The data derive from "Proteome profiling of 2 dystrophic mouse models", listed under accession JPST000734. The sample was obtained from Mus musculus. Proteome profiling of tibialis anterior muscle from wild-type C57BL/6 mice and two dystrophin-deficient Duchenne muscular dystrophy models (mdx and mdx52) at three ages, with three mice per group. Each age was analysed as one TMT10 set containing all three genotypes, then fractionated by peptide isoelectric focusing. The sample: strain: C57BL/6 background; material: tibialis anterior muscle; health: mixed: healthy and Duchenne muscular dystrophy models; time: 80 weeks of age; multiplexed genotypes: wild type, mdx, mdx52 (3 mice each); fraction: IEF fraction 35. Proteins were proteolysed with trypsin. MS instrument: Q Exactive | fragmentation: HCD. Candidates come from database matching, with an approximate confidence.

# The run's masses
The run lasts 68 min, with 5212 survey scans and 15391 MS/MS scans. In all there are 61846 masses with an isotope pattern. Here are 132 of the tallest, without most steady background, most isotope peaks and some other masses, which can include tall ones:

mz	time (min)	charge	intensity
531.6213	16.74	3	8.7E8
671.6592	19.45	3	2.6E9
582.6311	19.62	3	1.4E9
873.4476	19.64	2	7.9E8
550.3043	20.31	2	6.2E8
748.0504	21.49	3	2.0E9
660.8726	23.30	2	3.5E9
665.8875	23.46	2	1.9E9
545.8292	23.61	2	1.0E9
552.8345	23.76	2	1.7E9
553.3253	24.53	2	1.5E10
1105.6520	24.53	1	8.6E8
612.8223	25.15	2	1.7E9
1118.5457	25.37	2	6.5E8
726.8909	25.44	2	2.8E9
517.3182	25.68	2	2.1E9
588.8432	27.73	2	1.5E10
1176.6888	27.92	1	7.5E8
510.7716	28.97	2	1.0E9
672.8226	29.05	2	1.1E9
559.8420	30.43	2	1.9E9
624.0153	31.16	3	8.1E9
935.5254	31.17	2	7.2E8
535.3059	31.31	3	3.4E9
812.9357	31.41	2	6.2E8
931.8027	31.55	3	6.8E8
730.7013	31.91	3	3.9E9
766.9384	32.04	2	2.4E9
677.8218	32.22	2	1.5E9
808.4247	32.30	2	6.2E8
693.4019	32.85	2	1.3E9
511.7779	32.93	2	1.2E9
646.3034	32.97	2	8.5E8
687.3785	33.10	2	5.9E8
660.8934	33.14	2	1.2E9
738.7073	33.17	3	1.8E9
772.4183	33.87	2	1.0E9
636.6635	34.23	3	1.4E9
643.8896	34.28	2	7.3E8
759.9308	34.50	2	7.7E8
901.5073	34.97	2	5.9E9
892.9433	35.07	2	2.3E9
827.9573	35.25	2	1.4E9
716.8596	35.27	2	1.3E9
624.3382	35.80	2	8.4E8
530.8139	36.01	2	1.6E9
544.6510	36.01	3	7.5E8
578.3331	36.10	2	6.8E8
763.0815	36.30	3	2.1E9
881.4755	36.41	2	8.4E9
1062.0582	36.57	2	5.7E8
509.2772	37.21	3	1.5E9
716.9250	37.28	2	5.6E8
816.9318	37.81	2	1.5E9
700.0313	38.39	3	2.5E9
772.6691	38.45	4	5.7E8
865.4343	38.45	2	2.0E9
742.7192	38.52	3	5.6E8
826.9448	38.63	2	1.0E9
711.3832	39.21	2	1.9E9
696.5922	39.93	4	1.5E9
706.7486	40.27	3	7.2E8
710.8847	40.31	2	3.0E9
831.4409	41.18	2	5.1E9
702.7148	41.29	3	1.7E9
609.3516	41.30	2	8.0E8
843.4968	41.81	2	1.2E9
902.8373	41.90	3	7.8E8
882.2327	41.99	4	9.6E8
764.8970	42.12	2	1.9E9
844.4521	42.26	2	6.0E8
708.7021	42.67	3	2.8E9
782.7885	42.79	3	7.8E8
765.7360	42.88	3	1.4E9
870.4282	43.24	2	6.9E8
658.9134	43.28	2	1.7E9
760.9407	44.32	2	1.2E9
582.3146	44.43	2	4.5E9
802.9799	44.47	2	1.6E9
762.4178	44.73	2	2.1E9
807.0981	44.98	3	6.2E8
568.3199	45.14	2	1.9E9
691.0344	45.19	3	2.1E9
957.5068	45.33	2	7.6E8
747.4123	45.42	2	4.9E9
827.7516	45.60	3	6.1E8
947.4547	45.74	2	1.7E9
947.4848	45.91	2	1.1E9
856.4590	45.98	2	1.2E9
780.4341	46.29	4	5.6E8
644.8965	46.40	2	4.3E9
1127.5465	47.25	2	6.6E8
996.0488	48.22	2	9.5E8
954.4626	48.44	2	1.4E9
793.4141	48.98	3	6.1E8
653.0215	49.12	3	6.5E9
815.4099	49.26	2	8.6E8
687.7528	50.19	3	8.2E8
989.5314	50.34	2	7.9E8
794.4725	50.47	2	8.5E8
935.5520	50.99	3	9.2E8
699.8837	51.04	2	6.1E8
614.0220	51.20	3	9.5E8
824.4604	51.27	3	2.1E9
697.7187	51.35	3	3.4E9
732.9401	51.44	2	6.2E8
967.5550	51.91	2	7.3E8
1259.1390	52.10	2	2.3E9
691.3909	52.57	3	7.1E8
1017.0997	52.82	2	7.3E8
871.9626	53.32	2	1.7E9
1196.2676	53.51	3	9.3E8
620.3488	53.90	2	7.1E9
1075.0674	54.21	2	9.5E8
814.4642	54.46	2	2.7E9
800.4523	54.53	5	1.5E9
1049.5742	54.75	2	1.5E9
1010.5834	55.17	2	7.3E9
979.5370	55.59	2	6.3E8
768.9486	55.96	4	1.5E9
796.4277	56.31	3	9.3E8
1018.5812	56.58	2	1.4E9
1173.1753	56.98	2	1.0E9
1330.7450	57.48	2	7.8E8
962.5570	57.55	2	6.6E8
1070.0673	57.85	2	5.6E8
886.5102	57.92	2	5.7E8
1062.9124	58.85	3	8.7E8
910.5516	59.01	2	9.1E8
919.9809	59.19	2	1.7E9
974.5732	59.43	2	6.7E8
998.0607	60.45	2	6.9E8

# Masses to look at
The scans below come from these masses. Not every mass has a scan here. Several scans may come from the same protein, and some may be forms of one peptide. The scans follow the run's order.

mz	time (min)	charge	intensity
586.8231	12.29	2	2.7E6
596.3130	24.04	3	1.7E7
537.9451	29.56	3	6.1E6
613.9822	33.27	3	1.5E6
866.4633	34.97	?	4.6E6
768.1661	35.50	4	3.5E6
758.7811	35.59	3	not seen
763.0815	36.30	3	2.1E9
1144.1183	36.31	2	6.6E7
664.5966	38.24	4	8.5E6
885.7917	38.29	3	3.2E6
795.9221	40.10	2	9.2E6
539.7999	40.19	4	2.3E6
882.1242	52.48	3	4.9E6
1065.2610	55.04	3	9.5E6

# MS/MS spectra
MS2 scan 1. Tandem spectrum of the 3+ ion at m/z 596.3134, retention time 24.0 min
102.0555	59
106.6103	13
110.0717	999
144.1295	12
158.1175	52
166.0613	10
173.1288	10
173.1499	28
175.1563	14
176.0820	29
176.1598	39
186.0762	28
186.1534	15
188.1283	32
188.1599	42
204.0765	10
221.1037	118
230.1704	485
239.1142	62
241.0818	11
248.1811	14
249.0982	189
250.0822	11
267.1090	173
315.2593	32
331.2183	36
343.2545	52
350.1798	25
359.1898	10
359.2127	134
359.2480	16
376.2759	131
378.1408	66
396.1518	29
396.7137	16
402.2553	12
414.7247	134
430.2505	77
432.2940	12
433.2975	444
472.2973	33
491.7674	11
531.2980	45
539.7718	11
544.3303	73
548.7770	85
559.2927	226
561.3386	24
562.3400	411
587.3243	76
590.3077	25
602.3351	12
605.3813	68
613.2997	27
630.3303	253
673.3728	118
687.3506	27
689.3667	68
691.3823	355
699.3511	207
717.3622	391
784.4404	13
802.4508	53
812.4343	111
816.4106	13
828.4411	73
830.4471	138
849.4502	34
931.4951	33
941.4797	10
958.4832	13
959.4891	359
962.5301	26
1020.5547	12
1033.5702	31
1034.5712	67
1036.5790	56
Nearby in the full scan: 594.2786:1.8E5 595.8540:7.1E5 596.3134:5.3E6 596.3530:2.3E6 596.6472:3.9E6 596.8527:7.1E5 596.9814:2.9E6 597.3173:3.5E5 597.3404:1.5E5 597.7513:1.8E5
Peptide: [TMT6plex]-EAEASLEHEEGK[TMT6plex] [99%]
From: Myosin-4 (Myh4, Q5SX39) (or a close relative)
Ions assigned:
  102.0555 imm E
  110.0717 imm H
  230.1704 cleaved tag
  239.1142 int EH-CO
  249.0982 int EH-H2O
  267.1090 int EH
  331.2183 a(1)
  359.2127 b(1)
  359.2480 y(1)-NH3
  376.2759 y(1)
  378.1408 int EHE-H2O
  396.1518 int EHE
  402.2553 a(2)
  414.7247 y(5)^2
  430.2505 b(2)
  433.2975 y(2)
  531.2980 a(3)
  539.7718 b(8)-H2O^2
  544.3303 y(3)-H2O
  548.7770 b(8)^2
  559.2927 b(3)
  562.3400 y(3)
  590.3077 parent-H2O^3
  602.3351 a(4)
  613.2997 b(9)^2
  630.3303 b(4)
  673.3728 y(4)-H2O
  689.3667 a(5)
  691.3823 y(4)
  699.3511 b(5)-H2O
  717.3622 b(5)
  802.4508 a(6)
  812.4343 b(6)-H2O
  828.4411 y(5)
  830.4471 b(6)
  931.4951 a(7)
  941.4797 b(7)-H2O
  959.4891 b(7)

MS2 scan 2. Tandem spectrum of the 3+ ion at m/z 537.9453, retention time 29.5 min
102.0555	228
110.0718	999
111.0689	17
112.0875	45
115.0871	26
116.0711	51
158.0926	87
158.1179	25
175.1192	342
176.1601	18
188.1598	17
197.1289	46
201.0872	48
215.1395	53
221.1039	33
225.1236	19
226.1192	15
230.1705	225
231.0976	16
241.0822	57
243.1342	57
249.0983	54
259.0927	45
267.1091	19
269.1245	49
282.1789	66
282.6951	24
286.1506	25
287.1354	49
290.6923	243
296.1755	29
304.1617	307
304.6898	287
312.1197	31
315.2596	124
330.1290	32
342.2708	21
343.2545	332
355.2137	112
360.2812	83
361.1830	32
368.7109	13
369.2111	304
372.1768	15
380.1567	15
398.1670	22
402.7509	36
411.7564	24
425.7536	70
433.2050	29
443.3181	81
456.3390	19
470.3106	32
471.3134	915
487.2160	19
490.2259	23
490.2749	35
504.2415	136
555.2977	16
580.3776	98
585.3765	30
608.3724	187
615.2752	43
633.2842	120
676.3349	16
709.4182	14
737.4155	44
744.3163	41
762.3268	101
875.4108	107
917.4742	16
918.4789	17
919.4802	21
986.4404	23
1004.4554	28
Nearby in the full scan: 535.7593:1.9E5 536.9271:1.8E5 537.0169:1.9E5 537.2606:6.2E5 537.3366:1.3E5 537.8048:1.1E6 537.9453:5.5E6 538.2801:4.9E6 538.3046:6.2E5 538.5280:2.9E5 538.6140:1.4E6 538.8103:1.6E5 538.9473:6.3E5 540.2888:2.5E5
Peptide: [TMT6plex]-IQHELEEAEER [50%] / [TMT6plex]-LQHELEEAEER [50%]
From: Myosin-4 (Myh4, Q5SX39) (or a close relative)
Ions assigned (best match):
  102.0555 imm E
  110.0718 imm H
  112.0875 imm R-NH3
  158.0926 y(1)-NH3
  175.1192 y(1)
  201.0872 int EA
  215.1395 int EL-CO
  225.1236 int EL-H2O
  230.1705 cleaved tag
  231.0976 int EE-CO
  241.0822 int EE-H2O
  243.1342 int EL
  249.0983 int HE-H2O
  259.0927 int EE
  267.1091 int HE
  286.1506 y(2)-H2O
  287.1354 y(2)-NH3
  296.1755 b(3)-NH3^2
  304.1617 y(2)
  304.6898 b(3)^2
  312.1197 int EEA-H2O
  315.2596 a(1)
  330.1290 int EEA
  343.2545 b(1)
  369.2111 b(4)^2
  372.1768 int ELE
  425.7536 b(5)^2
  433.2050 y(3)
  443.3181 a(2)
  471.3134 b(2)
  487.2160 y(4)-NH3
  490.2749 b(6)^2
  504.2415 y(4)
  580.3776 a(3)
  608.3724 b(3)
  615.2752 y(5)-H2O
  633.2842 y(5)
  709.4182 a(4)
  737.4155 b(4)
  744.3163 y(6)-H2O
  762.3268 y(6)
  875.4108 y(7)
  986.4404 y(8)-H2O
  1004.4554 y(8)

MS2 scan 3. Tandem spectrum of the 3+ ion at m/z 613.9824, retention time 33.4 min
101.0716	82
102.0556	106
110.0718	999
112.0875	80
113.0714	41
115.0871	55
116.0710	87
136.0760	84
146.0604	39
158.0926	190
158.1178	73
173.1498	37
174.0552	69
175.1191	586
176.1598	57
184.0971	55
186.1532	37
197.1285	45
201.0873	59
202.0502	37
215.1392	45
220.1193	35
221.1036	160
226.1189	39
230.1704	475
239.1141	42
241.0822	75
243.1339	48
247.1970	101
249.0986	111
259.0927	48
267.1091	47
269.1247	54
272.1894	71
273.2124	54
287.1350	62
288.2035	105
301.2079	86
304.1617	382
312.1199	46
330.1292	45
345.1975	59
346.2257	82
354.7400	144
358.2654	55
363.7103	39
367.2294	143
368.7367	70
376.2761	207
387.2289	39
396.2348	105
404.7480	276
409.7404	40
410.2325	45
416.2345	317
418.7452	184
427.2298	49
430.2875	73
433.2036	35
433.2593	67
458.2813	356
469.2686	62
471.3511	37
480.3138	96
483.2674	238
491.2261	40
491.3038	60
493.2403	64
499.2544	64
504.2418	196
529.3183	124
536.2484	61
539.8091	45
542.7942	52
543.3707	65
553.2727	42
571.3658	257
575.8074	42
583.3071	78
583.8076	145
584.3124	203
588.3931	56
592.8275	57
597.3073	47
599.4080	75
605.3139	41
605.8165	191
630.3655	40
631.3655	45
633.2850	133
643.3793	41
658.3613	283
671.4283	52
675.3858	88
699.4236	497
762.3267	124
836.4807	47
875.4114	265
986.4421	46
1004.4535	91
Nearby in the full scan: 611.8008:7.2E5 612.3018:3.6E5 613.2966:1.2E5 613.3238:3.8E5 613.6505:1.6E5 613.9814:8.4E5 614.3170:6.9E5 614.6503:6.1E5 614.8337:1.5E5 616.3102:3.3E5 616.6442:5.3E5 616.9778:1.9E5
Peptide: [TMT6plex]-K[Succinyl]IQHELEEAEER [45%] / [TMT6plex]-K[Succinyl]LQHELEEAEER [45%]
From: Myosin-4 (Myh4, Q5SX39) (or a close relative)
Ions assigned (best match):
  101.0716 imm Q
  102.0556 imm E
  110.0718 imm H
  112.0875 imm R-NH3
  158.0926 y(1)-NH3
  175.1191 y(1)
  201.0873 int EA
  215.1392 int EL-CO
  230.1704 cleaved tag
  239.1141 int HE-CO
  241.0822 int EE-H2O
  243.1339 int EL
  249.0986 int HE-H2O
  259.0927 int EE
  267.1091 int HE
  287.1350 y(2)-NH3
  304.1617 y(2)
  312.1199 int EEA-H2O
  330.1292 int EEA
  409.7404 b(4)-H2O^2
  410.2325 b(4)-NH3^2
  418.7452 b(4)^2
  430.2875 a(1)
  433.2036 y(3)
  458.2813 b(1)
  483.2674 b(5)^2
  504.2418 y(4)
  539.8091 b(6)^2
  543.3707 a(2)
  571.3658 b(2)
  633.2850 y(5)
  671.4283 a(3)
  699.4236 b(3)
  762.3267 y(6)
  836.4807 b(4)
  875.4114 y(7)
  986.4421 y(8)-H2O
  1004.4535 y(8)

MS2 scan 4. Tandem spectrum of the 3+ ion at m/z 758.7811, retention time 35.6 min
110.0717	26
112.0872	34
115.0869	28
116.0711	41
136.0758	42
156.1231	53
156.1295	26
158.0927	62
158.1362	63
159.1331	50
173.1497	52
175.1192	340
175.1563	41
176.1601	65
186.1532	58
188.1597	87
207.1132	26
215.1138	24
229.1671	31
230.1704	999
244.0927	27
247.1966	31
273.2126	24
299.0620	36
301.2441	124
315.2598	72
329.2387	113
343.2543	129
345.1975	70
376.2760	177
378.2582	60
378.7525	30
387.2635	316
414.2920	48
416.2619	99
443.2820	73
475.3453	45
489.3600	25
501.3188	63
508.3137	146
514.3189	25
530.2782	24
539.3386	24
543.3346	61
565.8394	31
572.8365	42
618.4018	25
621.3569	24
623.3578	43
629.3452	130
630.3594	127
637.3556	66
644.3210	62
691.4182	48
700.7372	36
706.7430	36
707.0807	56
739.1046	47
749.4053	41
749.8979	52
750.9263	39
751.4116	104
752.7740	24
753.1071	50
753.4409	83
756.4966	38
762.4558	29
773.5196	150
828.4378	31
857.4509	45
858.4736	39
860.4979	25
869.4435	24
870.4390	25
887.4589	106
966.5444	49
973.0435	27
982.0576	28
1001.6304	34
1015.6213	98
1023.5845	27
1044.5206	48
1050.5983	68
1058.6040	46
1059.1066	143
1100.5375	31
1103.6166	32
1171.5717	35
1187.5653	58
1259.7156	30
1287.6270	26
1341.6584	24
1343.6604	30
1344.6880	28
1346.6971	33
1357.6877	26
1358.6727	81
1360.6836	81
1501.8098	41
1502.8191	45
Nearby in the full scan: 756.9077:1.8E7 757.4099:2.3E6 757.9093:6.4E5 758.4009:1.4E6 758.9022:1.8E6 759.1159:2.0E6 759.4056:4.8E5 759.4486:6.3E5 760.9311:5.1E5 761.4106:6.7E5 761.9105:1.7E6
Peptide: [TMT6plex]-IAEK[TMT6plex]DEEIDQLK[TMT6plex]R [99%]
From: Myosin-4 (Myh4, Q5SX39) (or a close relative)
Ions assigned:
  112.0872 imm R-NH3
  158.0927 y(1)-NH3
  175.1192 y(1)
  230.1704 cleaved tag
  315.2598 a(1)
  343.2543 b(1)
  378.7525 y(4)-NH3^2
  387.2635 y(4)^2
  414.2920 b(2)
  501.3188 y(6)^2
  508.3137 b(5)^2
  543.3346 b(3)
  565.8394 y(7)^2
  572.8365 b(6)^2
  621.3569 y(8)-H2O^2
  630.3594 y(8)^2
  637.3556 b(7)^2
  751.4116 b(9)^2
  752.7740 parent-H2O^3
  753.1071 parent-NH3^3
  753.4409 parent-NH3^3+i
  756.4966 y(4)-NH3
  773.5196 y(4)
  966.5444 y(12)^2
  1001.6304 y(6)
  1015.6213 b(5)
  1259.7156 y(8)
  1501.8098 b(9)
  1502.8191 b(9)+i
Another precursor seems to contribute: [TMT6plex]-VNADEVGGEALGR [z=2] - y(4) 416.2619, b(2) 443.2820, b(3) 514.3189, b(4) 629.3452, b(6) 857.4509, y(9) 887.4589, b(9) 1100.5375, b(10) 1171.5717, y(12) 1187.5653

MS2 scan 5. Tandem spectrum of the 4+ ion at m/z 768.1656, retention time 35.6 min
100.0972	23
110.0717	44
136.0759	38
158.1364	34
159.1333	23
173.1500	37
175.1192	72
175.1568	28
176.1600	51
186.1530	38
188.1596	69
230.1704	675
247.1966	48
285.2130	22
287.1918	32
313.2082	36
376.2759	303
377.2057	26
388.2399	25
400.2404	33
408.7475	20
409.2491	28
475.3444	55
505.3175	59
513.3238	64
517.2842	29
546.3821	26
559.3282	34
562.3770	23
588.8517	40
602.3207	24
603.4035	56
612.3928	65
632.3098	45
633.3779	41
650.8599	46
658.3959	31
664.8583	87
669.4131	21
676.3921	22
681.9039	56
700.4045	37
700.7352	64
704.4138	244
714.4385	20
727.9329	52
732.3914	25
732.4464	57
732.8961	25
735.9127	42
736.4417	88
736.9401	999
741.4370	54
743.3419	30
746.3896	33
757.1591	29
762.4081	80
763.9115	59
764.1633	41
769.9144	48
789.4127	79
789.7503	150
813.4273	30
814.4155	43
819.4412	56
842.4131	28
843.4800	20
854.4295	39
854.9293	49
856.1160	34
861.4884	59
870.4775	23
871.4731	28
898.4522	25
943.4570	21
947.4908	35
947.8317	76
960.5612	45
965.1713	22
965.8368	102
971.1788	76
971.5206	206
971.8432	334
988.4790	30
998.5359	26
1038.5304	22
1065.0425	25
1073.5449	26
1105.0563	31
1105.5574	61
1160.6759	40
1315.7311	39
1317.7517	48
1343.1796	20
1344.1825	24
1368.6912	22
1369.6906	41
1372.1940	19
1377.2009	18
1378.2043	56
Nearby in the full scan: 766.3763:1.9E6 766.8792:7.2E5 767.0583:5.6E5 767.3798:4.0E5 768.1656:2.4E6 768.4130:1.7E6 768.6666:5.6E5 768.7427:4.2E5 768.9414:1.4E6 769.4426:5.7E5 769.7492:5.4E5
Peptide: [TMT6plex]-GTEDE[Dehydrated]VEK[TMT6plex]YSESVK[TMT6plex]DAQEK[TMT6plex] [65%] / [TMT6plex]-GTED[Dehydrated]EVEK[TMT6plex]YSESVK[TMT6plex]DAQEK[TMT6plex] [20%] / other [15%]
From: Tropomyosin beta chain (Tpm2, P58774)
Ions assigned (best match):
  136.0759 imm Y
  230.1704 cleaved tag
  287.1918 b(1)
  376.2759 y(1)
  388.2399 b(2)
  505.3175 y(2)
  517.2842 b(3)
  588.8517 y(6)^2
  632.3098 b(4)
  633.3779 y(3)
  664.8583 b(8)^2
  681.9039 y(8)^2
  700.4045 y(12)^3
  700.7352 y(12)^3+i
  704.4138 y(4)
  743.3419 b(5)
  746.3896 b(9)^2
  763.9115 parent-NH3^4
  764.1633 parent-NH3^4+i
  789.4127 b(15)^3
  789.7503 b(15)^3+i
  814.4155 a(6)
  819.4412 y(5)
  842.4131 b(6)
  854.4295 b(11)^2
  854.9293 b(11)^2+i
  871.4731 y(11)^2

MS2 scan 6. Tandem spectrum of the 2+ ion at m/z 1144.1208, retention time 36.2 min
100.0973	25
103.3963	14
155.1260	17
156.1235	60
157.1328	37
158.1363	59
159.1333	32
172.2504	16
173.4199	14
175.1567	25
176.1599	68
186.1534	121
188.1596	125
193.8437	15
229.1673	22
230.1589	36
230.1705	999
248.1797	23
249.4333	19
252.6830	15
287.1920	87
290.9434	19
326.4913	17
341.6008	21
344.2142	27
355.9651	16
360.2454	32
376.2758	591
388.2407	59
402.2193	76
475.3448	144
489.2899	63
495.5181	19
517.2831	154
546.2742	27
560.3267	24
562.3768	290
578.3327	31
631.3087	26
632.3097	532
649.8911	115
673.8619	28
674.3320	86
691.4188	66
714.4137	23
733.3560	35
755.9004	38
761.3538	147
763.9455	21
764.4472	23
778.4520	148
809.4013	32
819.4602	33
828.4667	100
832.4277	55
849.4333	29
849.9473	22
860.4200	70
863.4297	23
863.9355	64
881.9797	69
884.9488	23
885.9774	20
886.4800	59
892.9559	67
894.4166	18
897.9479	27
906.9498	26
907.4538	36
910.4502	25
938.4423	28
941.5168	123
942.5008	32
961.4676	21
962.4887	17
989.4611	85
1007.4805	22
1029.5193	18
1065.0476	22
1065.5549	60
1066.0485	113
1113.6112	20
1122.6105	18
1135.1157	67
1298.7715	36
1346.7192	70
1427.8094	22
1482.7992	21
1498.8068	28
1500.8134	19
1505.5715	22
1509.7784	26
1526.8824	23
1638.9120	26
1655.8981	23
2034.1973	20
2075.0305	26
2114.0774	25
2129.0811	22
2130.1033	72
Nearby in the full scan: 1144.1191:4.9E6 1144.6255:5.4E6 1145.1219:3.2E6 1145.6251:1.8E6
Peptide: [TMT6plex]-GTEDEVEK[TMT6plex]YSESVK[TMT6plex] [99%]
From: Tropomyosin beta chain (Tpm2, P58774)
Ions assigned:
  230.1705 cleaved tag
  287.1920 b(1)
  360.2454 a(2)
  376.2758 y(1)
  388.2407 b(2)
  475.3448 y(2)
  489.2899 a(3)
  517.2831 b(3)
  562.3768 y(3)
  632.3097 b(4)
  649.8911 y(7)^2
  673.8619 b(8)^2
  691.4188 y(4)
  714.4137 y(8)^2
  733.3560 a(5)
  761.3538 b(5)
  763.9455 y(9)^2
  764.4472 y(9)^2+i
  778.4520 y(5)
  819.4602 y(10)-H2O^2
  828.4667 y(10)^2
  832.4277 a(6)
  860.4200 b(6)
  863.4297 b(11)^2
  885.9774 y(11)^2
  897.9479 b(12)-H2O^2
  906.9498 b(12)^2
  907.4538 b(12)^2+i
  941.5168 y(6)
  961.4676 a(7)
  989.4611 b(7)
  1135.1157 parent-H2O^2
  1298.7715 y(7)
  1346.7192 b(8)
  1427.8094 y(8)
  1509.7784 b(9)
  1526.8824 y(9)
  1638.9120 y(10)-NH3

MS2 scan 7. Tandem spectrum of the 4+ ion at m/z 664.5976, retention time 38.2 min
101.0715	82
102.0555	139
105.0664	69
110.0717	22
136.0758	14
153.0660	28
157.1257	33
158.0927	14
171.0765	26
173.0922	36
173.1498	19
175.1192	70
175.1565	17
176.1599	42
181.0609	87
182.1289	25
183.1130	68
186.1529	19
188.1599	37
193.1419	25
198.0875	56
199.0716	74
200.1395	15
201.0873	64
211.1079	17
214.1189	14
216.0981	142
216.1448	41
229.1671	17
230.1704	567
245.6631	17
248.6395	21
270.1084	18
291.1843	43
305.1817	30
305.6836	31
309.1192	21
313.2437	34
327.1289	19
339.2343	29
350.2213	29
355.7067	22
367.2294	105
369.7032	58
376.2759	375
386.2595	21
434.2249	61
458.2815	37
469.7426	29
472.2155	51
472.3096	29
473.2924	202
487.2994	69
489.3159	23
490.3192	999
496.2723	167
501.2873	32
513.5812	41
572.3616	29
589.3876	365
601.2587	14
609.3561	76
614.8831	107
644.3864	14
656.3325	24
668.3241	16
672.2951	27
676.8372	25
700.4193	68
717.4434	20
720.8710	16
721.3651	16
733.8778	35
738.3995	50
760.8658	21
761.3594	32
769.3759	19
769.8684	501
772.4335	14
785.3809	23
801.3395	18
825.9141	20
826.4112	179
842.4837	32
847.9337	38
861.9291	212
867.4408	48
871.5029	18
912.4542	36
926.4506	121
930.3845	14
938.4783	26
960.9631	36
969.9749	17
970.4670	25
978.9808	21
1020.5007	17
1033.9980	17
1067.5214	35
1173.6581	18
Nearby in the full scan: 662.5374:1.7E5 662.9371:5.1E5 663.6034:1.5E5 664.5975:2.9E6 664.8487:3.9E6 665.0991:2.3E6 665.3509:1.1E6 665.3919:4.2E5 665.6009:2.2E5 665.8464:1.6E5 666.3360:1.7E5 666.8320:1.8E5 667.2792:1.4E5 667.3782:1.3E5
Peptide: [TMT6plex]-HELEEAEERADIAESQVNK[TMT6plex] [99%]
From: Myosin-4 (Myh4, Q5SX39) (or a close relative)
Ions assigned:
  101.0715 imm Q
  102.0555 imm E
  110.0717 imm H
  173.0922 int EA-CO
  198.0875 int SQ-H2O
  201.0873 int EA
  214.1189 int VN
  216.0981 int SQ
  230.1704 cleaved tag
  245.6631 y(2)^2
  248.6395 b(2)^2
  305.1817 b(3)^2
  339.2343 a(1)
  367.2294 b(1)
  369.7032 b(4)^2
  376.2759 y(1)
  434.2249 b(5)^2
  469.7426 b(6)^2
  472.2155 int ERAD
  472.3096 y(2)-H2O
  473.2924 y(2)-NH3
  490.3192 y(2)
  496.2723 b(2)
  513.5812 b(11)^3
  572.3616 y(3)-NH3
  589.3876 y(3)
  609.3561 b(3)
  668.3241 b(9)-NH3^2
  676.8372 b(9)^2
  700.4193 y(4)-NH3
  717.4434 y(4)
  738.3995 b(4)
  760.8658 b(11)-H2O^2
  761.3594 b(11)-NH3^2
  769.8684 b(11)^2
  826.4112 b(12)^2
  861.9291 b(13)^2
  867.4408 b(5)
  926.4506 b(14)^2
  938.4783 b(6)
  960.9631 b(15)-H2O^2
  969.9749 b(15)^2
  1033.9980 b(16)^2
  1067.5214 b(7)

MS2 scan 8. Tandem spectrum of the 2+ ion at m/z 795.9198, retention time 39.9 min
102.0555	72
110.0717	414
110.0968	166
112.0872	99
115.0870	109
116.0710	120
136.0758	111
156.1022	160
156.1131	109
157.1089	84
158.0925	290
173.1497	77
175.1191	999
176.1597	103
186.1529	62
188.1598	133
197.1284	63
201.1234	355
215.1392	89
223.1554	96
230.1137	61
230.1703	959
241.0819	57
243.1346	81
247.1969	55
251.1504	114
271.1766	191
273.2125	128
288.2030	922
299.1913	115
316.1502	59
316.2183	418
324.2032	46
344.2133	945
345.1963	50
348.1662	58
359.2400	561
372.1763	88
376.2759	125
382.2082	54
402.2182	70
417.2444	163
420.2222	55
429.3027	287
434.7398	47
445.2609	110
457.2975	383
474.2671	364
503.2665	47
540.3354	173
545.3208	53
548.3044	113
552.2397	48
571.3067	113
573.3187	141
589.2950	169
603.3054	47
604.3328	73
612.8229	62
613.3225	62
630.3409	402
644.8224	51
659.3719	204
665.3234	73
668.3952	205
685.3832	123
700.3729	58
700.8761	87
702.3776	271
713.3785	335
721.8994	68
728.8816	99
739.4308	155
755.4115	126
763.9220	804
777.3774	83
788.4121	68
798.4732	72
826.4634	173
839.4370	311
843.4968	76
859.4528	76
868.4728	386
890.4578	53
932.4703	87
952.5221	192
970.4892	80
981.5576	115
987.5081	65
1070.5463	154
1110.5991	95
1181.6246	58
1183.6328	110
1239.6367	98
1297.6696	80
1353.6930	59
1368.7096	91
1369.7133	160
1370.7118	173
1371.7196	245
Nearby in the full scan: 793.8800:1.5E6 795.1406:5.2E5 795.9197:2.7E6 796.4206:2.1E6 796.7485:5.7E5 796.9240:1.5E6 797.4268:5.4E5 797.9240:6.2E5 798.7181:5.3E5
Peptide: [TMT6plex]-NLM[Oxidation]QAEIEELR [99%]
From: Myosin-4 (Myh4, Q5SX39)
Ions assigned:
  102.0555 imm E
  112.0872 imm R-NH3
  157.1089 y(1)-H2O
  158.0925 y(1)-NH3
  175.1191 y(1)
  230.1703 cleaved tag
  271.1766 y(2)-NH3
  288.2030 y(2)
  316.2183 a(1)
  344.2133 b(1)
  372.1763 int EIE
  417.2444 y(3)
  429.3027 a(2)
  457.2975 b(2)
  540.3354 b(3)-CH4SO
  604.3328 b(3)
  659.3719 y(5)
  668.3952 b(4)-CH4SO
  739.4308 b(5)-CH4SO
  763.9220 parent-CH4SO^2
  788.4121 y(6)
  859.4528 y(7)
  868.4728 b(6)-CH4SO
  932.4703 b(6)
  970.4892 y(8)-NH3
  981.5576 b(7)-CH4SO
  987.5081 y(8)
  1070.5463 y(9)-CH4SO
  1110.5991 b(8)-CH4SO
  1183.6328 y(10)-CH4SO
  1239.6367 b(9)-CH4SO

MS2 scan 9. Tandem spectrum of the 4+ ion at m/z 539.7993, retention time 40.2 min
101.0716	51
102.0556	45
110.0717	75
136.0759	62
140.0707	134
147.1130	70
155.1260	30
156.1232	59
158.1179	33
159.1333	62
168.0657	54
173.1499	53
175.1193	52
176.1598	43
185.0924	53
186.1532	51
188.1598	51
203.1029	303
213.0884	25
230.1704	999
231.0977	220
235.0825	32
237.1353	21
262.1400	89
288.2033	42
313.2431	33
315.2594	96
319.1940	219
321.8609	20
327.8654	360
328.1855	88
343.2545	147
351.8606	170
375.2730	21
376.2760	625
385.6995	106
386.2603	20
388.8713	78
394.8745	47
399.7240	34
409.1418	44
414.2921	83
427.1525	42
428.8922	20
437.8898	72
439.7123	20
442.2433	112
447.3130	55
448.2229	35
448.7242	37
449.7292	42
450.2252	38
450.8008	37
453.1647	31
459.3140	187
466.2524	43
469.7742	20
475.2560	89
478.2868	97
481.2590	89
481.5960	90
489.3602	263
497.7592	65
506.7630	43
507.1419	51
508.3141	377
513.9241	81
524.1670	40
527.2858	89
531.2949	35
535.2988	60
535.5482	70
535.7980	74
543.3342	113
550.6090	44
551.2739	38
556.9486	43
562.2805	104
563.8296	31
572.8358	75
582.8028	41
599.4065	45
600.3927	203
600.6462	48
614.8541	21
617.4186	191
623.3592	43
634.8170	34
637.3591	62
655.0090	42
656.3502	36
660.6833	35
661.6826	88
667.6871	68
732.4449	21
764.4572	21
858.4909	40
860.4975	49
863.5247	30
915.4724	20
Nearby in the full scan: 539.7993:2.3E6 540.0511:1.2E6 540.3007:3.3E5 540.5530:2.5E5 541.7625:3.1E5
Compared with scan 4, this peptide measures about 118.15 Da lighter. Recurring here: that scan's b(1), b(2), b(3), b(5)^2, b(6)^2 and b(7)^2. Shifted by that mass, divided by the ion's charge: scan 4's y(6)^2 to 442.2433 (y(5)^2 here), y(7)^2 to 506.7630 (y(6)^2 here).
Peptide: [TMT6plex]-IAEK[TMT6plex]DEEIDQLK[TMT6plex] plus a calcium ion in place of two protons (+37.947 Da), site not determined [90%]
From: Myosin-4 (Myh4, Q5SX39) (or a close relative)
Ions assigned:
  101.0716 imm Q
  102.0556 imm E
  230.1704 cleaved tag
  315.2594 a(1)
  343.2545 b(1)
  376.2760 y(1)
  385.6995 y(4)^2
  414.2921 b(2)
  442.2433 y(5)^2
  450.8008 b(4)^2
  489.3602 y(2)
  497.7592 y(6)-H2O^2
  506.7630 y(6)^2
  508.3141 b(5)^2
  524.1670 int EID[Cation:Ca]Q
  535.2988 parent-H2O^4
  535.5482 parent-NH3^4
  535.7980 parent-NH3^4+i
  543.3342 b(3)
  562.2805 y(7)-H2O^2
  563.8296 b(6)-H2O^2
  572.8358 b(6)^2
  599.4065 y(3)-H2O
  600.3927 y(3)-NH3
  617.4186 y(3)
  637.3591 b(7)^2

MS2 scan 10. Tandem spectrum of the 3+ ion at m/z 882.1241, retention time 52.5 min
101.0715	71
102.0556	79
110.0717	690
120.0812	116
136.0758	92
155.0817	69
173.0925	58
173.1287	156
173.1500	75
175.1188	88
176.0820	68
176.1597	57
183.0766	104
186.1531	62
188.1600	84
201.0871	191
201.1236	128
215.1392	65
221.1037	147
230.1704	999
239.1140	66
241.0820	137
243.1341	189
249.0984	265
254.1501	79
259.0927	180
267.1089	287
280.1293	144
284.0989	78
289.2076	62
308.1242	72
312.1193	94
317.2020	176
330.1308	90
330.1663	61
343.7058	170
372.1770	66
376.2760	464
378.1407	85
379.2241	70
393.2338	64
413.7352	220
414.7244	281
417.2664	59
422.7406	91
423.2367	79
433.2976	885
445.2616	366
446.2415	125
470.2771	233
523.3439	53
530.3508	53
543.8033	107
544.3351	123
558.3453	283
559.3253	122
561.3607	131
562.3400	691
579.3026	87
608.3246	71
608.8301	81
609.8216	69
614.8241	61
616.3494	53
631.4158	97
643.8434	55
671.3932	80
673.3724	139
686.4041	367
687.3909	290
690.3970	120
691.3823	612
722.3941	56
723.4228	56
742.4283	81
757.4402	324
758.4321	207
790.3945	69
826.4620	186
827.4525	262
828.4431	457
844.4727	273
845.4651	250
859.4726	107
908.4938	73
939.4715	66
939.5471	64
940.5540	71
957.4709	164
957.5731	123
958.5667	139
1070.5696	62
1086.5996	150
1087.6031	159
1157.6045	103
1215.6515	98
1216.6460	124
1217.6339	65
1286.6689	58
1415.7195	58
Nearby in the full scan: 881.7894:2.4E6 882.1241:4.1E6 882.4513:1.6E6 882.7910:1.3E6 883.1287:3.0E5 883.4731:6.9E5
Against scan 1, this peptide measures about 857.43 Da heavier. The peaks in common include that scan's y(1), y(2), y(3), y(4), y(5) and y(5)^2. Moved by the same mass: that scan's b(1) to 1216.6460 (b(9) here).
Peptide: [TMT6plex]-SELQASLEEAEASLEHEEGK[TMT6plex] [90%]
From: Myosin-4 (Myh4, Q5SX39)
Ions assigned:
  101.0715 imm Q
  102.0556 imm E
  110.0717 imm H
  173.0925 int EA-CO
  173.1287 int SL-CO
  183.0766 int EA-H2O
  201.0871 int EA
  201.1236 int SL
  215.1392 int EL-CO
  230.1704 cleaved tag
  239.1140 int EH-CO
  241.0820 int EE-H2O
  243.1341 int EL
  249.0984 int EH-H2O
  259.0927 int EE
  267.1089 int EH
  289.2076 a(1)
  312.1193 int EEA-H2O
  317.2020 b(1)
  330.1308 int EEA
  330.1663 int SLE
  372.1770 int LEE
  376.2760 y(1)
  414.7244 y(5)^2
  433.2976 y(2)
  446.2415 b(2)
  544.3351 y(3)-H2O
  559.3253 b(3)
  562.3400 y(3)
  579.3026 y(8)^2
  614.8241 y(9)^2
  673.3724 y(4)-H2O
  687.3909 b(4)
  691.3823 y(4)
  758.4321 b(5)
  827.4525 b(6)-H2O
  828.4431 y(5)
  845.4651 b(6)
  939.4715 y(6)-H2O
  957.4709 y(6)
  1070.5696 y(7)
  1087.6031 b(8)
  1157.6045 y(8)
  1216.6460 b(9)

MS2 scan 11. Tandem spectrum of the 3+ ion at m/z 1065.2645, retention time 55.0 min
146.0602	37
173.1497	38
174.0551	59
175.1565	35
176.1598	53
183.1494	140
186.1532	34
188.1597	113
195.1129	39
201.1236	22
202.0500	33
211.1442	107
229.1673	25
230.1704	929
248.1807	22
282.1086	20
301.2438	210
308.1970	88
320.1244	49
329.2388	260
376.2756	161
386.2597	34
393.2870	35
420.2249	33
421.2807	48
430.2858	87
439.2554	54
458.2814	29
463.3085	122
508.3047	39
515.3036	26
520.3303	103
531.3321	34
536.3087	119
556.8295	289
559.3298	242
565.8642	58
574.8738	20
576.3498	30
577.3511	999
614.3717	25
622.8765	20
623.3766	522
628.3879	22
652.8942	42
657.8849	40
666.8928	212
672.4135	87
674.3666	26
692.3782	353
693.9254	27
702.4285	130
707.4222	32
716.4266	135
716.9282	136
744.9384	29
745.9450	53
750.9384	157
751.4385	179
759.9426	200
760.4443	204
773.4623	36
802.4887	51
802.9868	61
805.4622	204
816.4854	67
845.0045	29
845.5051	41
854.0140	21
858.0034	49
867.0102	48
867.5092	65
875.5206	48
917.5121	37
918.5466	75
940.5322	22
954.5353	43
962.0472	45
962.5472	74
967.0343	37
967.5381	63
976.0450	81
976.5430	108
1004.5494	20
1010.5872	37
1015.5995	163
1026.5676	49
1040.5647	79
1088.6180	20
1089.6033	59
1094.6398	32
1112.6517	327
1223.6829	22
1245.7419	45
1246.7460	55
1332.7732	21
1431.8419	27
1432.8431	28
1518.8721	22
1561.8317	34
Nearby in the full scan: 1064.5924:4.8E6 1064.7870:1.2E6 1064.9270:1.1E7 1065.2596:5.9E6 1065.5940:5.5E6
Peptide: unassigned

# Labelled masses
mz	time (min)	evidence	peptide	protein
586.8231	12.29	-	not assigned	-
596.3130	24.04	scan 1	[TMT6plex]-EAEASLEHEEGK[TMT6plex]	Myh4 (or a close relative)
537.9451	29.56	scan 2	[TMT6plex]-IQHELEEAEER (I or L uncertain)	Myh4 (or a close relative)
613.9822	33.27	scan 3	[TMT6plex]-K[Succinyl]IQHELEEAEER (I or L uncertain)	Myh4 (or a close relative)
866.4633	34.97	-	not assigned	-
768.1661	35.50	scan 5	[TMT6plex]-GTEDE[Dehydrated]VEK[TMT6plex]YSESVK[TMT6plex]DAQEK[TMT6plex] (site uncertain)	Tpm2
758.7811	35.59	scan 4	[TMT6plex]-IAEK[TMT6plex]DEEIDQLK[TMT6plex]R	Myh4 (or a close relative)
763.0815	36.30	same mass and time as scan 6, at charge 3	[TMT6plex]-GTEDEVEK[TMT6plex]YSESVK[TMT6plex]	Tpm2
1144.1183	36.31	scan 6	[TMT6plex]-GTEDEVEK[TMT6plex]YSESVK[TMT6plex]	Tpm2
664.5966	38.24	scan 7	[TMT6plex]-HELEEAEERADIAESQVNK[TMT6plex]	Myh4 (or a close relative)
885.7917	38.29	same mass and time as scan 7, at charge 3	[TMT6plex]-HELEEAEERADIAESQVNK[TMT6plex]	Myh4 (or a close relative)
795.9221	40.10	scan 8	[TMT6plex]-NLM[Oxidation]QAEIEELR	Myh4
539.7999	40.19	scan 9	[TMT6plex]-IAEK[TMT6plex]DEEIDQLK[TMT6plex], carrying a calcium ion in place of two protons (+37.947 Da) at an undetermined site	Myh4 (or a close relative)
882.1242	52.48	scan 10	[TMT6plex]-SELQASLEEAEASLEHEEGK[TMT6plex]	Myh4
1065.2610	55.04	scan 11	not assigned	-

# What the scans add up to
- Scans 1, 2, 3, 4, 7, 8, 9 and 10: 8 peptides of Myosin-4 (Myh4, Q5SX39). These scans cover residues 1542-1561, 1580-1592, 1683-1693 and 1902-1923 of its 1939 residues. 6 of the peptides could also come from a close relative.
- Scans 5 and 6: 2 peptides of Tropomyosin beta chain (Tpm2, P58774). These scans cover residues 52-70 of its 284 residues.